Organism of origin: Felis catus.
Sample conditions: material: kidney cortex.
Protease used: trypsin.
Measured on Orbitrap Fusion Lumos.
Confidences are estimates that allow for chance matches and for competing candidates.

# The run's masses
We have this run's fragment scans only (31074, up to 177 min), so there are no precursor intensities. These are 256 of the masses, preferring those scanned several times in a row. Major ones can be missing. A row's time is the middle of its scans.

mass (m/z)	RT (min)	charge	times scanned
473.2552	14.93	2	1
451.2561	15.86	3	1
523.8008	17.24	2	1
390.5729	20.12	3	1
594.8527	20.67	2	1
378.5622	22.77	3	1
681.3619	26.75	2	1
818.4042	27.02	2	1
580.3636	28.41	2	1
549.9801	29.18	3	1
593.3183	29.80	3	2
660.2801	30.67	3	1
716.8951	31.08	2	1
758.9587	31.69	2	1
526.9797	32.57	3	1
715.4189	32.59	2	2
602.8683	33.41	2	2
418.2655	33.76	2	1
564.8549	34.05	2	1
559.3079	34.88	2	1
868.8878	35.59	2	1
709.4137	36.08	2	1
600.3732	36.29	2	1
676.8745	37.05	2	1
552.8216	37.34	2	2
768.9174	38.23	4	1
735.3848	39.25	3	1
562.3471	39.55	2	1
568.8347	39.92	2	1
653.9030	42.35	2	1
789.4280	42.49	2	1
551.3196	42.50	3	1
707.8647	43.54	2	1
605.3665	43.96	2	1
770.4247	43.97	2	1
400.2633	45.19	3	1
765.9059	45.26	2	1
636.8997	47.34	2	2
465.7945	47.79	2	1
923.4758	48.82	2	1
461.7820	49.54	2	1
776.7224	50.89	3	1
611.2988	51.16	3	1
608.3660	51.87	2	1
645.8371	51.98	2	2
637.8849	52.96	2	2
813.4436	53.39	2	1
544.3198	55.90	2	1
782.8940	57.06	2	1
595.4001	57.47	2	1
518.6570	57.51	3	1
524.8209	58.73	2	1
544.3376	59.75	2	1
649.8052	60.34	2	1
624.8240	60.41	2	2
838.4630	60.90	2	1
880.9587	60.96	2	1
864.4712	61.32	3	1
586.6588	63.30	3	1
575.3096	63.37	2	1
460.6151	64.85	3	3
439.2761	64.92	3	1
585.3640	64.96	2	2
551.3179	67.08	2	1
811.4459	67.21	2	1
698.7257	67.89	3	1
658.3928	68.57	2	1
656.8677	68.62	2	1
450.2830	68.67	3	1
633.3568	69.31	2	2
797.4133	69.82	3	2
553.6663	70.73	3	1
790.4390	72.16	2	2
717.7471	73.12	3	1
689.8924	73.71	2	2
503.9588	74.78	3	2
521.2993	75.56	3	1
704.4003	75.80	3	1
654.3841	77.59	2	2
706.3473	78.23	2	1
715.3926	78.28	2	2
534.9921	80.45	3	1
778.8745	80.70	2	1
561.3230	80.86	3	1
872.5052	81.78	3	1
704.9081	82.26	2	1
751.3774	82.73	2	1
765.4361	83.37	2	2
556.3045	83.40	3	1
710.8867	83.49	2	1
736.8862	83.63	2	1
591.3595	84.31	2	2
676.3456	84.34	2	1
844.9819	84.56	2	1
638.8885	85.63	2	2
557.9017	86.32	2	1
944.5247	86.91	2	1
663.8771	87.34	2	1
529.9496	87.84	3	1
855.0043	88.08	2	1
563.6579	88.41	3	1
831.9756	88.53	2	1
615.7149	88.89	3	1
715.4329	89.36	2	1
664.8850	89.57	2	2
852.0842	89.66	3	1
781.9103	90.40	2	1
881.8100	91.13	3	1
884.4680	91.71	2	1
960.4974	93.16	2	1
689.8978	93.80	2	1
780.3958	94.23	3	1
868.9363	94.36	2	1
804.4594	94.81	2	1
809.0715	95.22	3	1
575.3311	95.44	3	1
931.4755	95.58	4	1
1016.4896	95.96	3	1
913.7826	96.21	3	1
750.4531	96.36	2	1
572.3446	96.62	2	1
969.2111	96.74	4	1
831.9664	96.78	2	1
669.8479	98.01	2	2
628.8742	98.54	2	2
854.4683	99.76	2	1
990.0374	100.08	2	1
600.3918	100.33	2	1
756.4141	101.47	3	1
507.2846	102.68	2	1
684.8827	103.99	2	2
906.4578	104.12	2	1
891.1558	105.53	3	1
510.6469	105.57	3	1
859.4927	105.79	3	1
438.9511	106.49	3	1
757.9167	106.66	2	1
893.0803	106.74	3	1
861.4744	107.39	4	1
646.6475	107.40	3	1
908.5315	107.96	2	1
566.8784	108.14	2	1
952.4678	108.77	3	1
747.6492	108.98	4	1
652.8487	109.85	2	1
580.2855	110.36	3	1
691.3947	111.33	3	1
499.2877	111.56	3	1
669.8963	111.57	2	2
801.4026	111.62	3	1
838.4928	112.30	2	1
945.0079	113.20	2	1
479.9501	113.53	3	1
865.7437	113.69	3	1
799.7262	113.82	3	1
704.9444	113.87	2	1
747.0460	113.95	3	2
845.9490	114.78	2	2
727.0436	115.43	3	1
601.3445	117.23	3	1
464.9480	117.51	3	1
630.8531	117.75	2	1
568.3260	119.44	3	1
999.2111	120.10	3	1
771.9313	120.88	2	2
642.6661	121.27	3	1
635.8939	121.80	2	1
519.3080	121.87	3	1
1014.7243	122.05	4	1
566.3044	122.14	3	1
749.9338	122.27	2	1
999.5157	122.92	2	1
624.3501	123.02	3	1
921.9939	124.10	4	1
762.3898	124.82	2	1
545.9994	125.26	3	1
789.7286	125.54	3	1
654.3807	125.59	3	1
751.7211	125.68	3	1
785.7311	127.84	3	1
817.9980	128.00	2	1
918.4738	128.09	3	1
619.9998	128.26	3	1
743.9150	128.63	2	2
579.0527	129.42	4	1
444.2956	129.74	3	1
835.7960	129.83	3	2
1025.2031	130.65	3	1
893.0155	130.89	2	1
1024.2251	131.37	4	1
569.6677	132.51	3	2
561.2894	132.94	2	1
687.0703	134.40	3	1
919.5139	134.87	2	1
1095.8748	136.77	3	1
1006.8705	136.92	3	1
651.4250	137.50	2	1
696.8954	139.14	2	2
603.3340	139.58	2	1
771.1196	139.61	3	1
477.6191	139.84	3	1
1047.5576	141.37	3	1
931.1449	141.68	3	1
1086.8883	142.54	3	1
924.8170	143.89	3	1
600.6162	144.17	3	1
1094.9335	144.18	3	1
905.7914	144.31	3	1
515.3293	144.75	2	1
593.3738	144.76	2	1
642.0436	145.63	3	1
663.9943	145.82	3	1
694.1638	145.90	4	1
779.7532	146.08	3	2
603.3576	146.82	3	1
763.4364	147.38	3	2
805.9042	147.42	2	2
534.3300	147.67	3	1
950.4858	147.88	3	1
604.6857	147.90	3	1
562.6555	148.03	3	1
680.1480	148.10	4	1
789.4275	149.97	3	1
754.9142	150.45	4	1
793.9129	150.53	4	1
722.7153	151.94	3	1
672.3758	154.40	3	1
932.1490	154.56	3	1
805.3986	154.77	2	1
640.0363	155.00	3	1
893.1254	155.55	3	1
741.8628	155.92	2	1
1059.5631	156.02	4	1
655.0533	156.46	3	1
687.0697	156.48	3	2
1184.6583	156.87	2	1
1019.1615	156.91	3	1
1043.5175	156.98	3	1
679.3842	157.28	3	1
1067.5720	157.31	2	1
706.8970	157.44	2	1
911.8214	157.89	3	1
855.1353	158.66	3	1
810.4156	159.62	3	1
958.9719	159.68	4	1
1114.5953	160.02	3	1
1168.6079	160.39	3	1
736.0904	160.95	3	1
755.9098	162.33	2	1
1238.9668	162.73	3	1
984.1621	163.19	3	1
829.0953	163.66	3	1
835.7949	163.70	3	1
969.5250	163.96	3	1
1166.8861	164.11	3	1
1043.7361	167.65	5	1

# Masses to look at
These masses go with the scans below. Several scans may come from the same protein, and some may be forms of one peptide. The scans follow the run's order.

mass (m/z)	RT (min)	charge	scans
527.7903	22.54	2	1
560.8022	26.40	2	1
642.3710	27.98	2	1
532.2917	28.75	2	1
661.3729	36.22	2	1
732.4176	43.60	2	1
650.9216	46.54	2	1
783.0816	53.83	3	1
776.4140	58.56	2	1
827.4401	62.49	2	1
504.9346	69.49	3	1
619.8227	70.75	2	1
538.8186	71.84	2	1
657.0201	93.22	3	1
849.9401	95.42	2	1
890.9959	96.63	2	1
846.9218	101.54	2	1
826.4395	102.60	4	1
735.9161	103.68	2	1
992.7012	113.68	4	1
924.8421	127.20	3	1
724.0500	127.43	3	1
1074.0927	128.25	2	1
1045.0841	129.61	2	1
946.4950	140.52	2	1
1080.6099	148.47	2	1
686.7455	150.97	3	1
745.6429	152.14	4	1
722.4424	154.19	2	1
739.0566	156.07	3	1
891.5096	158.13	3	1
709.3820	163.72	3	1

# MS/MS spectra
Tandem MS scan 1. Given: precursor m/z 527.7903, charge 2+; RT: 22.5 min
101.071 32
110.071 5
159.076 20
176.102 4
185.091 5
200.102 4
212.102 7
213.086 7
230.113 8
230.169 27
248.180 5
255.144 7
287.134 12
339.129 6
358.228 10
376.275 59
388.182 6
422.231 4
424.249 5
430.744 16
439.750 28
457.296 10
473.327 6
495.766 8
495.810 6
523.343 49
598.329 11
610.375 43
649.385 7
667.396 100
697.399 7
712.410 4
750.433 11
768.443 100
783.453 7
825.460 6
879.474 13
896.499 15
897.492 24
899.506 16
Peak assignments: 376.275 = y1, 523.343 = y2, 610.375 = y3, 667.396 = y4, 768.443 = y5, 896.499 = y6, 159.076 = b2, 287.134 = b3, 388.182 = b4, 649.385 = y4-H2O, 750.433 = y5-H2O, 879.474 = y6-NH3, 439.750 = y6-H2O++, 200.102 = internal AQ, 212.102 = internal QT-H2O, 230.113 = internal QT, 101.071 = Q immonium, 230.169 = whole tag
First choice: SAQTGSFK(tmt)
Est. probability: 99%
Lower-ranked matches: none close
From: ATP synthase F(0) complex subunit g, mitochondrial (ATP5MG, A0ABI7Y1K6)

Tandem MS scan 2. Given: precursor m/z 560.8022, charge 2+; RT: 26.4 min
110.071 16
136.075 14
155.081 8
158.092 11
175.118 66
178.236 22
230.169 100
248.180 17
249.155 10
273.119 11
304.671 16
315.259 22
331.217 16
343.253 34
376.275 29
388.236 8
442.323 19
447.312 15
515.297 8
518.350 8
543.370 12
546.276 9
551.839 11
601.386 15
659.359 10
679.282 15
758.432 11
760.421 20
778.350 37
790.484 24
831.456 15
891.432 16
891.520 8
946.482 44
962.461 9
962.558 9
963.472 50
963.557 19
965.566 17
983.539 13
Peak assignments: 175.118 = y1, 679.282 = y6, 778.350 = y7, 343.253 = b1, 442.323 = b2, 543.370 = b3, 760.421 = b5, 831.456 = b6, 946.482 = b7, 158.092 = y1-NH3, 273.119 = y2-NH3, 315.259 = a1, 230.169 = whole tag
First choice: (tmt)-IVTC(cam)GADR
Est. probability: 99%
Lower-ranked matches: none close
From: Actin-related protein 2/3 complex subunit (A0ABI7WBZ5)

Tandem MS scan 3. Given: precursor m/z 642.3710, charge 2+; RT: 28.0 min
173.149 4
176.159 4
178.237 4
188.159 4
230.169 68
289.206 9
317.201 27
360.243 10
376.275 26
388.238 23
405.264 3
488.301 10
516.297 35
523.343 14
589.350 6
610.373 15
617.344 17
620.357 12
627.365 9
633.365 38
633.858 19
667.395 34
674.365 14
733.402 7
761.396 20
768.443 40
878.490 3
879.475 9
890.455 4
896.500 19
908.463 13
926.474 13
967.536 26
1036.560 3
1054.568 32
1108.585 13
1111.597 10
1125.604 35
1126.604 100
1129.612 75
Against scan 1, this peptide measures about 229.16 Da heavier. The peaks in common include scan 1's y1, y2, y3, y4, y5 and y6. Shifted by that mass: scan 1's b2 to 388.238, b3 to 516.297, b4 to 617.344.
Peak assignments: 376.275 = y1, 523.343 = y2, 610.373 = y3, 667.395 = y4, 768.443 = y5, 896.500 = y6, 967.536 = y7, 317.201 = b1, 388.238 = b2, 516.297 = b3, 617.344 = b4, 674.365 = b5, 761.396 = b6, 908.463 = b7, 878.490 = y6-H2O, 879.475 = y6-NH3, 890.455 = b7-H2O, 289.206 = a1, 360.243 = a2, 488.301 = a3, 589.350 = a4, 733.402 = a6, 633.365 = precursor-H2O++, 633.858 = precursor-NH3++, 230.169 = whole tag
First choice: (tmt)-SAQTGSFK(tmt)
Est. probability: 99%
Lower-ranked matches: none close
From: ATP synthase F(0) complex subunit g, mitochondrial (ATP5MG, A0ABI7Y1K6)

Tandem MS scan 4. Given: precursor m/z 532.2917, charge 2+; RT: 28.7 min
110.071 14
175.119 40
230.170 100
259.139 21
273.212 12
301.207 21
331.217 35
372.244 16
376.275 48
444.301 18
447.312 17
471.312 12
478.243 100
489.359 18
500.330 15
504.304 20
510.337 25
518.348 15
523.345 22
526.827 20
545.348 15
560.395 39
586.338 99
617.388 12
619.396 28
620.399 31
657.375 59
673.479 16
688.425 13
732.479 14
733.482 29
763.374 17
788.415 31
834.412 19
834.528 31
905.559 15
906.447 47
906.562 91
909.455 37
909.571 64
Peak assignments: 175.119 = y1, 478.243 = y4, 763.374 = y7, 301.207 = b1, 372.244 = b2, 471.312 = b3, 586.338 = b4, 657.375 = b5, 788.415 = b6, 259.139 = y2-NH3, 273.212 = a1, 230.170 = whole tag
First choice: (tmt)-AAVDAMTR
Est. probability: 99%
Lower-ranked matches: none close
From: Peroxisomal 2,4-dienoyl-CoA reductase [(3E)-enoyl-CoA-producing] (DECR2, A0ABI7WN30)

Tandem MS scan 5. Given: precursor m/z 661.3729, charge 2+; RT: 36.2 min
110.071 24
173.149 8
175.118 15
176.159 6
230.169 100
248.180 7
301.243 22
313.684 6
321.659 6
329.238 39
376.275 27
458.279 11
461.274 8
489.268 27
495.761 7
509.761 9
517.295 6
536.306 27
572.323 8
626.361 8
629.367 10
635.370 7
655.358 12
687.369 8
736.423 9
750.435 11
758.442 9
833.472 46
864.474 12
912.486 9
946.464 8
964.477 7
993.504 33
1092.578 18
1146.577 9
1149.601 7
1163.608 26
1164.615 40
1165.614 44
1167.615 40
Peak assignments: 376.275 = y1, 536.306 = y2, 635.370 = y3, 736.423 = y4, 833.472 = y5, 993.504 = y6, 329.238 = b1, 489.268 = b2, 687.369 = b4, 946.464 = b6, 301.243 = a1, 461.274 = a2, 230.169 = whole tag
First choice: (tmt)-VC(cam)PTVC(cam)K(tmt)
Est. probability: 99%
Lower-ranked matches: none close
From: Tyrosine-protein kinase receptor (INSR, A0ABI7YJR5)

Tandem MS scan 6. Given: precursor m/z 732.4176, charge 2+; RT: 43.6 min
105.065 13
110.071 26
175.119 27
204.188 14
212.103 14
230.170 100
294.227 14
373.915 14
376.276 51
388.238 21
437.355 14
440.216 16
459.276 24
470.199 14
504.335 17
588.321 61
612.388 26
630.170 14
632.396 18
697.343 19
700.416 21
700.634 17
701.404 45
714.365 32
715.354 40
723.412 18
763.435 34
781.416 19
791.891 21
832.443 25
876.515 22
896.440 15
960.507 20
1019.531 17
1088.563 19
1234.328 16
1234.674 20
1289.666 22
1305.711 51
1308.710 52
Peak assignments: 376.276 = y1, 504.335 = y2, 632.396 = y3, 763.435 = y4, 876.515 = y5, 388.238 = b2, 459.276 = b3, 588.321 = b4, 701.404 = b5, 832.443 = b6, 960.507 = b7, 1088.563 = b8, 723.412 = precursor-H2O++, 230.170 = whole tag
First choice: (tmt)-GTAELMQQK(tmt)
Est. probability: 99%
Lower-ranked matches: none close
From: Betaine--homocysteine S-methyltransferase 1 (BHMT, A0ABI7YFE4)

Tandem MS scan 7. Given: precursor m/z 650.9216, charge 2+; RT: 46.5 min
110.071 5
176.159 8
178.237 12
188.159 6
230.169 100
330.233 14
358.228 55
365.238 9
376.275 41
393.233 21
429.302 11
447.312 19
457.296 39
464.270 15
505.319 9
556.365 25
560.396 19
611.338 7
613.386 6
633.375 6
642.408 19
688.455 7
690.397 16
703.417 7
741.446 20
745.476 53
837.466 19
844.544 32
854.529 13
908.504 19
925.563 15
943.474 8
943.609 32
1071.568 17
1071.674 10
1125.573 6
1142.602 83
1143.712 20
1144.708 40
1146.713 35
Peak assignments: 376.275 = y1, 447.312 = y2, 560.396 = y3, 688.455 = y4, 745.476 = y5, 844.544 = y6, 943.609 = y7, 358.228 = b1, 457.296 = b2, 556.365 = b3, 613.386 = b4, 741.446 = b5, 854.529 = b6, 925.563 = b7, 330.233 = a1, 429.302 = a2, 642.408 = precursor-NH3++, 230.169 = whole tag
First choice: (tmt)-QVVGQLAK(tmt)
Est. probability: 99%
Lower-ranked matches: none close
From: Succinate--CoA ligase [GDP-forming] subunit beta, mitochondrial (SUCLG2, A0ABI7W7C0)

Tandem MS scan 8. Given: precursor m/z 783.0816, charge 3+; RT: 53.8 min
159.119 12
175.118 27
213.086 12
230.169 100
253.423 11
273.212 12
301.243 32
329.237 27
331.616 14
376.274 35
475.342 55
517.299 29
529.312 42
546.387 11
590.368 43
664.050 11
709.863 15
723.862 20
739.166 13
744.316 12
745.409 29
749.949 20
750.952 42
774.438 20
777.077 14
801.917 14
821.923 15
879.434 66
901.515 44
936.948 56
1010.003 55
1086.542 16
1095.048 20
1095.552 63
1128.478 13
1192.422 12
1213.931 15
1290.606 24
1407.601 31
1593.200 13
Peak assignments: 376.274 = y1, 475.342 = y2, 590.368 = y3, 901.515 = y6, 529.312 = y7++, 801.917 = y12++, 1010.003 = y16++, 329.237 = b1, 517.299 = b3, 745.409 = b5, 1290.606 = b10, 723.862 = b11++, 821.923 = b13++, 879.434 = b14++, 936.948 = b15++, 301.243 = a1, 777.077 = precursor-H2O+++, 230.169 = whole tag
First choice: (tmt)-VGMVETNSQDRPVDDVK(tmt)
Est. probability: 99%
Lower-ranked matches: none close
From: Peptidyl-prolyl cis-trans isomerase (PPIL1, A0ABI7Z254)

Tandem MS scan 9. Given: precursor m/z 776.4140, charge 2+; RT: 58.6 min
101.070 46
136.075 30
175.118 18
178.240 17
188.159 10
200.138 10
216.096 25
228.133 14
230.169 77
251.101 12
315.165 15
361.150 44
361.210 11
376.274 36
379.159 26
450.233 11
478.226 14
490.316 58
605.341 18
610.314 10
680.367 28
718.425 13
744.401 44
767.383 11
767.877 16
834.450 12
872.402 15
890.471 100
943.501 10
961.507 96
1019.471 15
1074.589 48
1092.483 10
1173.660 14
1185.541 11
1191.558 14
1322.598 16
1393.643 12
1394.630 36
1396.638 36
Peak assignments: 376.274 = y1, 490.316 = y2, 605.341 = y3, 718.425 = y4, 890.471 = y6, 961.507 = y7, 1074.589 = y8, 1173.660 = y9, 251.101 = b2, 379.159 = b3, 478.226 = b4, 943.501 = y7-H2O, 361.150 = b3-H2O, 450.233 = a4, 200.138 = internal QV-CO, 216.096 = internal SQ, 228.133 = internal QV, 315.165 = internal SQV, 101.070 = Q immonium, 136.075 = Y immonium, 230.169 = whole tag
First choice: YSQVLADGLDNK(tmt)
Est. probability: 99%
Lower-ranked matches: none close
From: Small ribosomal subunit protein uS13 (A0ABI7VRD2)

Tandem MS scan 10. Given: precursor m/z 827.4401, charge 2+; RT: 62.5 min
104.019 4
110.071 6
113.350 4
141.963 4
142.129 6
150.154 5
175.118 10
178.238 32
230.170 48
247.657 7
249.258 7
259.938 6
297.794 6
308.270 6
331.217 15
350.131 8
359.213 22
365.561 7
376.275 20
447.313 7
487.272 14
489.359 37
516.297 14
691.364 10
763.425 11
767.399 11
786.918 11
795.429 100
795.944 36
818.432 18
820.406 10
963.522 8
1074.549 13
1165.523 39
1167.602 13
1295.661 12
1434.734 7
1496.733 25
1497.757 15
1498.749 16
Peak assignments: 376.275 = y1, 489.359 = y2, 963.522 = y6, 1167.602 = y8, 1295.661 = y9, 359.213 = b1, 487.272 = b2, 691.364 = b4, 820.406 = b5, 1165.523 = b8, 331.217 = a1, 516.297 = a3, 818.432 = precursor-H2O++, 230.170 = whole tag
First choice: (tmt)-EQGFETEDIK(tmt)
Est. probability: 99%
Lower-ranked matches: none close
From: Adenosine kinase (ADK, A0ABI8A0C3)

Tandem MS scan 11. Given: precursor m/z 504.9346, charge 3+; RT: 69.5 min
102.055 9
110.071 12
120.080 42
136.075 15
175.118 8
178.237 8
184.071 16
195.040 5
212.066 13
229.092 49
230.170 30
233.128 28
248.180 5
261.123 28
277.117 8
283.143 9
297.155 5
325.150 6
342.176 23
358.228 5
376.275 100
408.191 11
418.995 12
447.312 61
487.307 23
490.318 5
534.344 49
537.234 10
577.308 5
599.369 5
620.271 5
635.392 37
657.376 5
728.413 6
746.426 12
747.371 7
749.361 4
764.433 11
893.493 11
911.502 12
Peak assignments: 376.275 = y1, 447.312 = y2, 534.344 = y3, 635.392 = y4, 764.433 = y5, 911.502 = y6, 229.092 = b2, 342.176 = b3, 749.361 = b6, 746.426 = y5-H2O, 893.493 = y6-H2O, 577.308 = y8-H2O++, 212.066 = b2-NH3, 325.150 = b3-NH3, 233.128 = internal PY-CO, 261.123 = internal PY, 277.117 = internal FE, 408.191 = internal PYF, 537.234 = internal PYFE, 102.055 = E immonium, 120.080 = F immonium, 136.075 = Y immonium, 230.170 = whole tag
First choice: NNIPYFETSAK(tmt)
Est. probability: 99%
Lower-ranked matches: none close
From: Ras-related protein Rab-7a (RAB7A, A0ABI7WWQ7)

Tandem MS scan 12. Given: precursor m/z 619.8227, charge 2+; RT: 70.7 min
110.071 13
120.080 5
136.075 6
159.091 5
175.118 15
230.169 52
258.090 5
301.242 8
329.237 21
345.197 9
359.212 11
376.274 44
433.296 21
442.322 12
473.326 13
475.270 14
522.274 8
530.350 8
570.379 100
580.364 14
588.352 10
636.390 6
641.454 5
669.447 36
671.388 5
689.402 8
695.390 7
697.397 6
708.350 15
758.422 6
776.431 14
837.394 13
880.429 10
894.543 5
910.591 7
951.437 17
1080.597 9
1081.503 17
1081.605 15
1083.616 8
Peak assignments: 175.118 = y1, 880.429 = y6, 359.212 = b1, 522.274 = b2, 708.350 = b3, 837.394 = b4, 951.437 = b5, 136.075 = Y immonium, 159.091 = W immonium, 230.169 = whole tag
First choice: (tmt)-EYWENLR
Est. probability: 99%
Lower-ranked matches: none close
From: Betaine--homocysteine S-methyltransferase 1 (BHMT, A0ABI7YFE4)

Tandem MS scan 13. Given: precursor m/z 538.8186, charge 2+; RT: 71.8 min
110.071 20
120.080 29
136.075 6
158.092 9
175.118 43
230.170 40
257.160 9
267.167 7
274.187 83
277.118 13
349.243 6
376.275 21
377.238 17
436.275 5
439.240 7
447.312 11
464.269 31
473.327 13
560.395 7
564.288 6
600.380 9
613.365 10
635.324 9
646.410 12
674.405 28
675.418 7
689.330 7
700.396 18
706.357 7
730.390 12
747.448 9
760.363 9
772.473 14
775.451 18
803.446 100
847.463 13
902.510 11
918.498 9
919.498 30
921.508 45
Peak assignments: 175.118 = y1, 274.187 = y2, 613.365 = y5, 700.396 = y6, 377.238 = b1, 464.269 = b2, 674.405 = b4, 803.446 = b5, 902.510 = b6, 158.092 = y1-NH3, 257.160 = y2-NH3, 349.243 = a1, 436.275 = a2, 646.410 = a4, 775.451 = a5, 120.080 = F immonium, 230.170 = whole tag
First choice: (tmt)-FSPIEVR
Est. probability: 95%
Lower-ranked matches: none close
From: Phospholipase B-like (PLBD2, A0ABI7XS14)

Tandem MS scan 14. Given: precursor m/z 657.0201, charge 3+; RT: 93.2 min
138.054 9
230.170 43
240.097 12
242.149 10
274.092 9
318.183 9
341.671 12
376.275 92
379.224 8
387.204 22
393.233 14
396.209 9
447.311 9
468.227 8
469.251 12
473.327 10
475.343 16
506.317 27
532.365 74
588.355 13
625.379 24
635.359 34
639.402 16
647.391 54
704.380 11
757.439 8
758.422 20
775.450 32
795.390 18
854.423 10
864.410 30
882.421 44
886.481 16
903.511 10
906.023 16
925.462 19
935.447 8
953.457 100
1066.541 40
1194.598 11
Peak assignments: 376.275 = y1, 475.343 = y2, 532.365 = y3, 647.391 = y4, 775.450 = y5, 903.511 = y6, 393.233 = b1, 506.317 = b2, 635.359 = b3, 795.390 = b4, 882.421 = b5, 953.457 = b6, 1066.541 = b7, 1194.598 = b8, 757.439 = y5-H2O, 758.422 = y5-NH3, 379.224 = y5-H2O++, 886.481 = y6-NH3, 864.410 = b5-H2O, 935.447 = b6-H2O, 854.423 = a5, 925.462 = a6, 242.149 = internal LQ, 230.170 = whole tag
First choice: (tmt)-YLEC(cam)SALQQDGVK(tmt)
Est. probability: 99%
Lower-ranked matches: none close
From: Ras homolog family member G (RHOG, A0ABI7ZSG2)

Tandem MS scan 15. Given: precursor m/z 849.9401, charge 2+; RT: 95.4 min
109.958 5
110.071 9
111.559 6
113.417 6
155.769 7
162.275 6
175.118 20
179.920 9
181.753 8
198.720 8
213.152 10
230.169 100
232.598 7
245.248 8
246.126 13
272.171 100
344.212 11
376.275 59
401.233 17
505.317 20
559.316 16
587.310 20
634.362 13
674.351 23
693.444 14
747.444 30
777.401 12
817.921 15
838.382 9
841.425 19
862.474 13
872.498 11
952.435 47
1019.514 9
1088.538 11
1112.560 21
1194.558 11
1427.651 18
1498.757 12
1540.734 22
Peak assignments: 376.275 = y1, 505.317 = y2, 634.362 = y3, 747.444 = y4, 862.474 = y5, 1112.560 = y7, 344.212 = b1, 401.233 = b2, 587.310 = b3, 674.351 = b4, 952.435 = b6, 1194.558 = b8, 559.316 = a3, 841.425 = precursor-NH3++, 230.169 = whole tag
First choice: (tmt)-NGWSYDIEEK(tmt)
Est. probability: 99%
Lower-ranked matches: none close
From: NADH dehydrogenase [ubiquinone] iron-sulfur protein 4, mitochondrial (NDUFS4, A0ABI7XRE6)

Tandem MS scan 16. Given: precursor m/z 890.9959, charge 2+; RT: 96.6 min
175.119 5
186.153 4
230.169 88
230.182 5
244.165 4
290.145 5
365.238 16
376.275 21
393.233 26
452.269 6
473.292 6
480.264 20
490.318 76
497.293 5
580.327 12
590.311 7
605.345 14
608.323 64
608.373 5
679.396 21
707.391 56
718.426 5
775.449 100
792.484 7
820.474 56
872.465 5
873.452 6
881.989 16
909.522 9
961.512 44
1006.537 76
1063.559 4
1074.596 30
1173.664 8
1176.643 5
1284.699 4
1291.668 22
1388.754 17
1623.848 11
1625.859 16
Against scan 9, the neutral mass is about 229.16 Da heavier. Recurring here: scan 9's y1, y2, y3, y4, y7, y8 and y9. Moved by the same mass: that scan's b2 to 480.264, b3 to 608.323, b4 to 707.391.
Peak assignments: 376.275 = y1, 490.318 = y2, 605.345 = y3, 718.426 = y4, 775.449 = y5, 961.512 = y7, 1074.596 = y8, 1173.664 = y9, 1388.754 = y11, 393.233 = b1, 480.264 = b2, 608.323 = b3, 707.391 = b4, 820.474 = b5, 1006.537 = b7, 1063.559 = b8, 1176.643 = b9, 1291.668 = b10, 473.292 = y2-NH3, 872.465 = y6-H2O, 873.452 = y6-NH3, 1284.699 = y10-NH3, 590.311 = b3-H2O, 365.238 = a1, 452.269 = a2, 580.327 = a3, 679.396 = a4, 792.484 = a5, 881.989 = precursor-H2O++, 230.169 = whole tag
First choice: (tmt)-YSQVLADGLDNK(tmt)
Est. probability: 99%
Lower-ranked matches: none close
From: Small ribosomal subunit protein uS13 (A0ABI7VRD2)

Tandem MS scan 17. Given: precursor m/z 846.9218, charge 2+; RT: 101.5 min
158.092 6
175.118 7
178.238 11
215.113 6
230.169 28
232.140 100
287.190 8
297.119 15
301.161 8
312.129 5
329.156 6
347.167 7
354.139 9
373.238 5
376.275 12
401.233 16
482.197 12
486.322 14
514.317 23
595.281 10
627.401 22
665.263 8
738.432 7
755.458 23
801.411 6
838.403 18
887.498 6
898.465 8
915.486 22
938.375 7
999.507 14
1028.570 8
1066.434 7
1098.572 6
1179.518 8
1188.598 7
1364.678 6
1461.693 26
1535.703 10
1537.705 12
Peak assignments: -
First choice: unidentified

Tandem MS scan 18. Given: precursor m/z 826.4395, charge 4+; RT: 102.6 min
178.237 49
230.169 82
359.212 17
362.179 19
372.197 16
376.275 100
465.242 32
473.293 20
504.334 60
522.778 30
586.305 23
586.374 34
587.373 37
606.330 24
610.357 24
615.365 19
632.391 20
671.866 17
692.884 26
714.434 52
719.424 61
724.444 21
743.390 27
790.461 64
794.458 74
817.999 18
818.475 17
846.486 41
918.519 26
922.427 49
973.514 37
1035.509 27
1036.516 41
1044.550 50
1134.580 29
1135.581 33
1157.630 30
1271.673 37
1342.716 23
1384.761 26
Peak assignments: 376.275 = y1, 504.334 = y2, 632.391 = y3, 719.424 = y4, 790.461 = y5, 918.519 = y6, 473.293 = b3, 586.374 = b4, 714.434 = b5, 973.514 = b8, 1044.550 = b9, 1157.630 = b10, 1271.673 = b11, 1384.761 = b12, 615.365 = y3-NH3, 230.169 = whole tag
First choice: (tmt)-VSGLQGSDALNIQQNQTSGGSLQASQQK(tmt)
Est. probability: 99%
Lower-ranked matches: none close
From: C2H2-type domain-containing protein (SP1, A0ABI8A383)

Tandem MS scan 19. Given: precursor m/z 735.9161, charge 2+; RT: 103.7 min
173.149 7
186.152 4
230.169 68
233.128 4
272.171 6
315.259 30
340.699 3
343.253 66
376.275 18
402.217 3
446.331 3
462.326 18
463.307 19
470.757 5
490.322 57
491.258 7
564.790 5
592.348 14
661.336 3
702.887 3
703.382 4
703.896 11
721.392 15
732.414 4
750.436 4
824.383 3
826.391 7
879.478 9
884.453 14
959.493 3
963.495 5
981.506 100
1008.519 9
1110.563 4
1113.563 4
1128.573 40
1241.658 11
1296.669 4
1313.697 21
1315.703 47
Peak assignments: 376.275 = y1, 463.307 = y2, 592.348 = y3, 721.392 = y4, 884.453 = y5, 981.506 = y6, 491.258 = y6++, 1128.573 = y7, 564.790 = y7++, 343.253 = b1, 490.322 = b2, 750.436 = b4, 879.478 = b5, 1008.519 = b6, 703.382 = y4-H2O, 963.495 = y6-H2O, 1110.563 = y7-H2O, 315.259 = a1, 462.326 = a2, 230.169 = whole tag
First choice: (tmt)-LFPYEESK(tmt)
Est. probability: 99%
Lower-ranked matches: none close
From: PWWP domain-containing protein (HDGF, A0ABI7X3L9)

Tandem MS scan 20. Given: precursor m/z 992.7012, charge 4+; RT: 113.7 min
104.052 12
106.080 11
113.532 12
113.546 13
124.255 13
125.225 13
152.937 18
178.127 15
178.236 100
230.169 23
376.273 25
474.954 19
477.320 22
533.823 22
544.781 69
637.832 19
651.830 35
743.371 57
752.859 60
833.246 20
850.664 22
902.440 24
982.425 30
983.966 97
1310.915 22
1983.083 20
Peak assignments: 376.273 = y1, 477.320 = y2, 743.371 = y11++, 544.781 = b8++, 651.830 = b10++, 752.859 = b12++, 902.440 = b15++, 104.052 = M immonium, 230.169 = whole tag
First choice: (tmt)-IEHTYTGGVDSDLGEAMSDC(cam)DPDGPLMC(cam)HTTK(tmt)
Est. probability: 60%
Lower-ranked matches: none close
From: 116 kDa U5 small nuclear ribonucleoprotein component (EFTUD2, A0ABI7WSW4), if the peptide is right

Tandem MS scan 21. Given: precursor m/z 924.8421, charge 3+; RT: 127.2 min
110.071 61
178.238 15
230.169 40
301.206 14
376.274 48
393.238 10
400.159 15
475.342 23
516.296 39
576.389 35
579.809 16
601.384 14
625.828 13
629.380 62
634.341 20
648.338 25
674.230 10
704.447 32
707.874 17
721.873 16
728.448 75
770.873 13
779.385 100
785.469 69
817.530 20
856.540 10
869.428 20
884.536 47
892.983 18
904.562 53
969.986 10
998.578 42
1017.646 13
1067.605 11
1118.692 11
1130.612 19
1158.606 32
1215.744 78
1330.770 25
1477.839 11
Peak assignments: 376.274 = y1, 475.342 = y2, 576.389 = y3, 704.447 = y4, 817.530 = y5, 904.562 = y6, 1017.646 = y7, 1118.692 = y8, 1215.744 = y9, 1330.770 = y10, 1477.839 = y11, 301.206 = b1, 516.296 = b4, 629.380 = b5, 728.448 = b6, 785.469 = b7, 884.536 = b8, 998.578 = b9, 1158.606 = b10, 648.338 = b11++, 721.873 = b12++, 779.385 = b13++, 770.873 = b13-NH3++, 869.428 = b15-H2O++, 969.986 = b17-NH3++, 601.384 = a5, 856.540 = a8, 1130.612 = a10, 400.159 = internal HFD, 110.071 = H immonium, 230.169 = whole tag
First choice: (tmt)-AGASIVGVNC(cam)HFDPTISLQTVK(tmt)
Est. probability: 99%
Lower-ranked matches: none close
From: Betaine--homocysteine S-methyltransferase 1 (BHMT, A0ABI7YFE4)

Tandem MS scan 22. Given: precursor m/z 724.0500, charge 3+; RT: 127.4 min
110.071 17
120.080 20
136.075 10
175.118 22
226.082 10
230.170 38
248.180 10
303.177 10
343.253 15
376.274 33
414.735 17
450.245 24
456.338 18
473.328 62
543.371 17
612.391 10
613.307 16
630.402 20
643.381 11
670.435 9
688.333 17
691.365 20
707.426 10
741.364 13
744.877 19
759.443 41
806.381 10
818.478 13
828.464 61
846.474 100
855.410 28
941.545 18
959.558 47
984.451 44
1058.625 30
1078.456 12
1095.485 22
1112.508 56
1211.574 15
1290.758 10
Peak assignments: 175.118 = y1, 303.177 = y2, 450.245 = y3, 613.307 = y4, 741.364 = y5, 855.410 = y6, 984.451 = y7, 1112.508 = y8, 1211.574 = y9, 343.253 = b1, 456.338 = b2, 543.371 = b3, 630.402 = b4, 759.443 = b5, 846.474 = b6, 959.558 = b7, 1058.625 = b8, 1095.485 = y8-NH3, 612.391 = b4-H2O, 828.464 = b6-H2O, 941.545 = b7-H2O, 818.478 = a6, 120.080 = F immonium, 136.075 = Y immonium, 230.170 = whole tag
First choice: (tmt)-ILSSESLVQENQYFQR
Est. probability: 99%
Lower-ranked matches: none close
From: Protein-arginine deiminase (PADI2, A0ABI8AK59)

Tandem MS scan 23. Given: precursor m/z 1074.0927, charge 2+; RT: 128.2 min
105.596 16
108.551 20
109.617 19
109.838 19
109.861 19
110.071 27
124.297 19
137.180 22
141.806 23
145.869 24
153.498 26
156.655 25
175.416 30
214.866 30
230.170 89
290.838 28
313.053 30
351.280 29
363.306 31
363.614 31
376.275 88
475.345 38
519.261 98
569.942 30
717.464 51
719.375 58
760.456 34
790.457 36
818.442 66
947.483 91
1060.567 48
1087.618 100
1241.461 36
Peak assignments: 376.275 = y1, 475.345 = y2, 717.464 = y4, 1087.618 = y8, 519.261 = b3, 719.375 = b5, 818.442 = b6, 947.483 = b7, 1060.567 = b8, 230.170 = whole tag
First choice: (tmt)-SSDVTVELPSADLEVK(tmt)
Est. probability: 99%
Lower-ranked matches: none close
From: PDZ domain-containing protein (ALPK3, A0ABI7XKR1)

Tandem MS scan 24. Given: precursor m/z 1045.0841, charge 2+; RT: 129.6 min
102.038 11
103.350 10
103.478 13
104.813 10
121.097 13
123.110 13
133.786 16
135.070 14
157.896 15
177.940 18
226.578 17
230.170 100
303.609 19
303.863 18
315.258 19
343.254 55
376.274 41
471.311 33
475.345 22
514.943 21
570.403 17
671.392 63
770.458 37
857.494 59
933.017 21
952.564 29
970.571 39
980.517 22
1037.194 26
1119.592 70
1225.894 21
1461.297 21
Peak assignments: 376.274 = y1, 475.345 = y2, 1119.592 = y8, 343.254 = b1, 471.311 = b2, 671.392 = b4, 770.458 = b5, 857.494 = b6, 970.571 = b7, 952.564 = b7-H2O, 315.258 = a1, 230.170 = whole tag
First choice: (tmt)-IQAEVSLPSMEAEVK(tmt)
Est. probability: 99%
Lower-ranked matches: none close
From: PDZ domain-containing protein (ALPK3, A0ABI7XKR1)

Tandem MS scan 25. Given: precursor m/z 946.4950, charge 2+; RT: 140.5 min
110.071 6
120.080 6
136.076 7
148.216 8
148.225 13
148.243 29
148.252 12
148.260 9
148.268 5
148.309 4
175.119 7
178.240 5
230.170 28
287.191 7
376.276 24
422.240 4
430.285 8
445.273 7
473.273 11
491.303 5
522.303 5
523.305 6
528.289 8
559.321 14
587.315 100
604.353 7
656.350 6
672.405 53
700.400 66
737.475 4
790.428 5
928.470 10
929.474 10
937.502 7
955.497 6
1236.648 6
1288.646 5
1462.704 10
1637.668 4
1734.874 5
Peak assignments: 175.119 = y1, 528.289 = y6, 656.350 = y7, 955.497 = y10, 1288.646 = y12, 1462.704 = y14, 430.285 = b2, 604.353 = b4, 790.428 = b5, 937.502 = b6, 1236.648 = b9, 120.080 = F immonium, 230.170 = whole tag
First choice: (tmt)-SLSSWFGLEQPAAGGR
Est. probability: 90%
Lower-ranked matches: none close
From: BSD domain-containing protein (SYAP1, A0ABI7W1V5)

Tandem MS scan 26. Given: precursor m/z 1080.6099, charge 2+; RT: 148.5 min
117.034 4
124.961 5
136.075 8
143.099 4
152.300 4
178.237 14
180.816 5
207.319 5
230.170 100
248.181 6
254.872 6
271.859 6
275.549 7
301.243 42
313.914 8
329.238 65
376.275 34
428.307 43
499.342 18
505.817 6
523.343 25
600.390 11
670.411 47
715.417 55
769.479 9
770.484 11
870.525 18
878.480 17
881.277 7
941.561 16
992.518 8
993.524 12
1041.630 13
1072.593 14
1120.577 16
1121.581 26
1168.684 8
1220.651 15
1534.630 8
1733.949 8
Peak assignments: 376.275 = y1, 523.343 = y2, 670.411 = y3, 769.479 = y4, 870.525 = y5, 941.561 = y6, 1168.684 = y8, 329.238 = b1, 428.307 = b2, 499.342 = b3, 600.390 = b4, 715.417 = b5, 878.480 = b6, 992.518 = b7, 1120.577 = b8, 301.243 = a1, 136.075 = Y immonium, 230.170 = whole tag
First choice: (tmt)-VVATDYNQVATVFFK(tmt)
Est. probability: 99%
Lower-ranked matches: none close
From: Lipocalin/cytosolic fatty-acid binding domain-containing protein (A0ABI7YJ76)

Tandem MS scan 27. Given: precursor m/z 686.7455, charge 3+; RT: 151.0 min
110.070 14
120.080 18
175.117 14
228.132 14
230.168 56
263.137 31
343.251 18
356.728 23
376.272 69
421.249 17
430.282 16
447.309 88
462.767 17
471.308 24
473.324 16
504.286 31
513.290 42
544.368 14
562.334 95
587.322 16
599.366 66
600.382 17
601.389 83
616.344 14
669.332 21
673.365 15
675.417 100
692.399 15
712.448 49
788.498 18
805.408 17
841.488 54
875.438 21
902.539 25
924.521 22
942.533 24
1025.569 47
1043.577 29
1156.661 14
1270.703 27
Peak assignments: 376.272 = y1, 447.309 = y2, 562.334 = y3, 675.417 = y4, 788.498 = y5, 902.539 = y6, 343.251 = b1, 471.308 = b2, 599.366 = b3, 712.448 = b4, 841.488 = b5, 942.533 = b6, 1043.577 = b7, 1156.661 = b8, 1270.703 = b9, 430.282 = y2-NH3, 924.521 = b6-H2O, 1025.569 = b7-H2O, 228.132 = internal LN, 230.168 = whole tag
First choice: (tmt)-IQQIETTLNILDAK(tmt)
Est. probability: 99%
Lower-ranked matches: none close
From: WASH complex subunit 3 (WASHC3, A0ABI7XSU2)

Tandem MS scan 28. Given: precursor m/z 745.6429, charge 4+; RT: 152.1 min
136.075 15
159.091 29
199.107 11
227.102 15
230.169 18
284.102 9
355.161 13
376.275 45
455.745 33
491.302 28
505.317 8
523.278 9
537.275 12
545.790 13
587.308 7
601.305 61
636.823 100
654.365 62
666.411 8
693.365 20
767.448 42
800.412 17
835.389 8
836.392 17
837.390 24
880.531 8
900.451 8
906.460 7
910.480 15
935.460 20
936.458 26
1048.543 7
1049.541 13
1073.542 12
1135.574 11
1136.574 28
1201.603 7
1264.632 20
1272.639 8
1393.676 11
Peak assignments: 376.275 = y1, 491.302 = y2, 654.365 = y3, 767.448 = y4, 880.531 = y5, 666.411 = b4, 910.480 = b6, 455.745 = b6++, 1073.542 = b7, 537.275 = b7++, 1201.603 = b8, 601.305 = b8++, 1272.639 = b9, 636.823 = b9++, 693.365 = b10++, 800.412 = b12++, 900.451 = b14++, 136.075 = Y immonium, 159.091 = W immonium, 230.169 = whole tag
First choice: (tmt)-VHTVEDYQAIVDAEWNILYDK(tmt)
Est. probability: 99%
Lower-ranked matches: none close
From: T-complex protein 1 subunit eta (CCT7, A0ABI7X8I1)

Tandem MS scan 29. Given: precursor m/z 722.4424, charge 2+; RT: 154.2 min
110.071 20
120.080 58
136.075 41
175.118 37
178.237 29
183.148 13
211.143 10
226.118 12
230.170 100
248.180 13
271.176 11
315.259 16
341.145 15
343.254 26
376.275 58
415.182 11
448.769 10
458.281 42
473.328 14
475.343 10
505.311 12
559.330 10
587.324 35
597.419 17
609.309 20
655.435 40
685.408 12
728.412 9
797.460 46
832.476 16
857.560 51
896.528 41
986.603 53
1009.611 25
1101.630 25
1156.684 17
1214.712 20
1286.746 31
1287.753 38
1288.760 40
Peak assignments: 175.118 = y1, 857.560 = y7, 986.603 = y8, 1101.630 = y9, 343.254 = b1, 458.281 = b2, 587.324 = b3, 797.460 = b5, 896.528 = b6, 1009.611 = b7, 1156.684 = b8, 271.176 = y2-NH3, 315.259 = a1, 559.330 = a3, 183.148 = internal PL-CO, 211.143 = internal PL, 120.080 = F immonium, 230.170 = whole tag
First choice: (tmt)-IDEPLVLFLR
Est. probability: 99%
Lower-ranked matches: none close
From: CST complex subunit CTC1 (CTC1, A0ABI8AJV6)

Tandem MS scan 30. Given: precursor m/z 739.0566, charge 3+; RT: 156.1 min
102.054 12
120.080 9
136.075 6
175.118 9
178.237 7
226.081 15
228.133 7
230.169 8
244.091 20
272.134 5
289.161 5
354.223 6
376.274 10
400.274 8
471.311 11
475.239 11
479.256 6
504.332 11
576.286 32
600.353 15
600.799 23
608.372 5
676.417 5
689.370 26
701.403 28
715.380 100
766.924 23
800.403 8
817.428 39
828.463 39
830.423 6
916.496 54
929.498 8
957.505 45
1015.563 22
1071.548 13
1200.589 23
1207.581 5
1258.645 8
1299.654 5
Peak assignments: 175.118 = y1, 289.161 = y2, 475.239 = y3, 576.286 = y4, 689.370 = y5, 817.428 = y6, 916.496 = y7, 1015.563 = y8, 1258.645 = y10, 400.274 = b2, 471.311 = b3, 600.353 = b4, 715.380 = b5, 828.463 = b6, 957.505 = b7, 1071.548 = b8, 1200.589 = b9, 1299.654 = b10, 272.134 = y2-NH3, 800.403 = y6-NH3, 226.081 = internal EN-H2O, 228.133 = internal VQ, 244.091 = internal EN, 102.054 = E immonium, 230.169 = whole tag
First choice: (tmt)-GLAEDIENEVVQITWNR
Est. probability: 99%
Lower-ranked matches: none close
From: 116 kDa U5 small nuclear ribonucleoprotein component (EFTUD2, A0ABI7WSW4)

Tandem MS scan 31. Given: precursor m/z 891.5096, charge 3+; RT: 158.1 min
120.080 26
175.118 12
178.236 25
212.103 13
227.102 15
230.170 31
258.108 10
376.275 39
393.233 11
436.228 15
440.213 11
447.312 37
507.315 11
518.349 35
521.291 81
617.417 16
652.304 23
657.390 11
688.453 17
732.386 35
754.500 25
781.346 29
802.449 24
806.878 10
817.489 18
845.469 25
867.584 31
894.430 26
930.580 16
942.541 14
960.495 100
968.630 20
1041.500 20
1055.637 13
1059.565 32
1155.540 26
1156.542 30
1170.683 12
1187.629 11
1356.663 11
Peak assignments: 376.275 = y1, 447.312 = y2, 518.349 = y3, 617.417 = y4, 688.453 = y5, 817.489 = y6, 930.580 = y7, 754.500 = b5, 867.584 = b6, 968.630 = b7, 1170.683 = b9, 230.170 = whole tag
First choice: (tmt)-VLVNVLTSDQTEDVLEAVAAK(tmt)
Est. probability: 99%
Lower-ranked matches: none close
From: Sorting nexin-17 (SNX17, A0ABI7X699)

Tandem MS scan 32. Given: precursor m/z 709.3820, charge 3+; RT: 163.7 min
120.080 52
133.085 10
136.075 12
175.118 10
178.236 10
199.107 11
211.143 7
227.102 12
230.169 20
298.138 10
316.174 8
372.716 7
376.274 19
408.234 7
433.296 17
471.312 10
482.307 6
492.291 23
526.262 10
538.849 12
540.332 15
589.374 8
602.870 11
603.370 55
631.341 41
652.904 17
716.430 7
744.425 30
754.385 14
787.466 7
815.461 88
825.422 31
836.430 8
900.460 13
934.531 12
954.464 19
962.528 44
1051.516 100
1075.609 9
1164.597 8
Peak assignments: 175.118 = y1, 492.291 = y4, 754.385 = y6, 825.422 = y7, 954.464 = y8, 1051.516 = y9, 526.262 = y9++, 1164.597 = y10, 471.312 = b3, 631.341 = b4, 744.425 = b5, 815.461 = b6, 962.528 = b7, 1075.609 = b8, 716.430 = a5, 787.466 = a6, 934.531 = a7, 199.107 = internal PE-CO, 211.143 = internal LP, 227.102 = internal PE, 298.138 = internal PEA, 120.080 = F immonium, 230.169 = whole tag
First choice: (tmt)-LGAC(cam)LAFLPEAFDFVAR
Est. probability: 99%
Lower-ranked matches: none close
From: CN hydrolase domain-containing protein (NIT1, A0ABI7YBL3)

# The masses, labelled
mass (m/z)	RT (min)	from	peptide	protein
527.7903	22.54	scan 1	SAQTGSFK(tmt)	ATP5MG
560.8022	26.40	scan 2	(tmt)-IVTC(cam)GADR	Actin-related protein 2/3 complex subunit (A0ABI7WBZ5)
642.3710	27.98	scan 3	(tmt)-SAQTGSFK(tmt)	ATP5MG
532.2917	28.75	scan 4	(tmt)-AAVDAMTR	DECR2
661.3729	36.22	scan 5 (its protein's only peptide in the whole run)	(tmt)-VC(cam)PTVC(cam)K(tmt)	INSR (rests on one peptide)
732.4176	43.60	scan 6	(tmt)-GTAELMQQK(tmt)	BHMT
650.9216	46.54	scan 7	(tmt)-QVVGQLAK(tmt)	SUCLG2
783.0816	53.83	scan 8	(tmt)-VGMVETNSQDRPVDDVK(tmt)	PPIL1
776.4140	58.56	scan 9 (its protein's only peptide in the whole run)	YSQVLADGLDNK(tmt)	Small ribosomal subunit protein uS13 (A0ABI7VRD2) (rests on one peptide)
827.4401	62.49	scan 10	(tmt)-EQGFETEDIK(tmt)	ADK
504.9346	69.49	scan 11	NNIPYFETSAK(tmt)	RAB7A
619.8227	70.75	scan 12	(tmt)-EYWENLR	BHMT
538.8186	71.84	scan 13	(tmt)-FSPIEVR	PLBD2
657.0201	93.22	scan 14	(tmt)-YLEC(cam)SALQQDGVK(tmt)	RHOG
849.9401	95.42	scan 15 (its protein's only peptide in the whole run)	(tmt)-NGWSYDIEEK(tmt)	NDUFS4 (rests on one peptide)
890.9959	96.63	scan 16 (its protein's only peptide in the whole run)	(tmt)-YSQVLADGLDNK(tmt)	Small ribosomal subunit protein uS13 (A0ABI7VRD2) (rests on one peptide)
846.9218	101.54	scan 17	unassigned	-
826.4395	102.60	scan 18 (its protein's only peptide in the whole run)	(tmt)-VSGLQGSDALNIQQNQTSGGSLQASQQK(tmt)	SP1 (rests on one peptide)
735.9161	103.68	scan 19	(tmt)-LFPYEESK(tmt)	HDGF
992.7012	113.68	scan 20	(tmt)-IEHTYTGGVDSDLGEAMSDC(cam)DPDGPLMC(cam)HTTK(tmt) (uncertain)	EFTUD2, if the peptide is right
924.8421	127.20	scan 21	(tmt)-AGASIVGVNC(cam)HFDPTISLQTVK(tmt)	BHMT
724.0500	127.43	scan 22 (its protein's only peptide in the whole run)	(tmt)-ILSSESLVQENQYFQR	PADI2 (rests on one peptide)
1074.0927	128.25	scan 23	(tmt)-SSDVTVELPSADLEVK(tmt)	ALPK3
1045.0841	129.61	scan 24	(tmt)-IQAEVSLPSMEAEVK(tmt)	ALPK3
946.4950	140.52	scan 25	(tmt)-SLSSWFGLEQPAAGGR	SYAP1
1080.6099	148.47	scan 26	(tmt)-VVATDYNQVATVFFK(tmt)	Lipocalin/cytosolic fatty-acid binding domain-containing protein (A0ABI7YJ76)
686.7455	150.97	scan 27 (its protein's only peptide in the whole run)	(tmt)-IQQIETTLNILDAK(tmt)	WASHC3 (rests on one peptide)
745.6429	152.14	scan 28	(tmt)-VHTVEDYQAIVDAEWNILYDK(tmt)	CCT7
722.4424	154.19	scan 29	(tmt)-IDEPLVLFLR	CTC1
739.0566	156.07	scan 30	(tmt)-GLAEDIENEVVQITWNR	EFTUD2
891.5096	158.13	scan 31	(tmt)-VLVNVLTSDQTEDVLEAVAAK(tmt)	SNX17
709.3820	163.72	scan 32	(tmt)-LGAC(cam)LAFLPEAFDFVAR	NIT1

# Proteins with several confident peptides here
- Scans 6, 12 and 21: 3 peptides of Betaine--homocysteine S-methyltransferase 1 (BHMT, A0ABI7YFE4). These scans cover residues 208-229, 350-356 and 378-386 of its 407 residues.
- Scans 23 and 24: 2 peptides of PDZ domain-containing protein (ALPK3, A0ABI7XKR1). These scans cover residues 832-846 and 1547-1562 of its 6246 residues.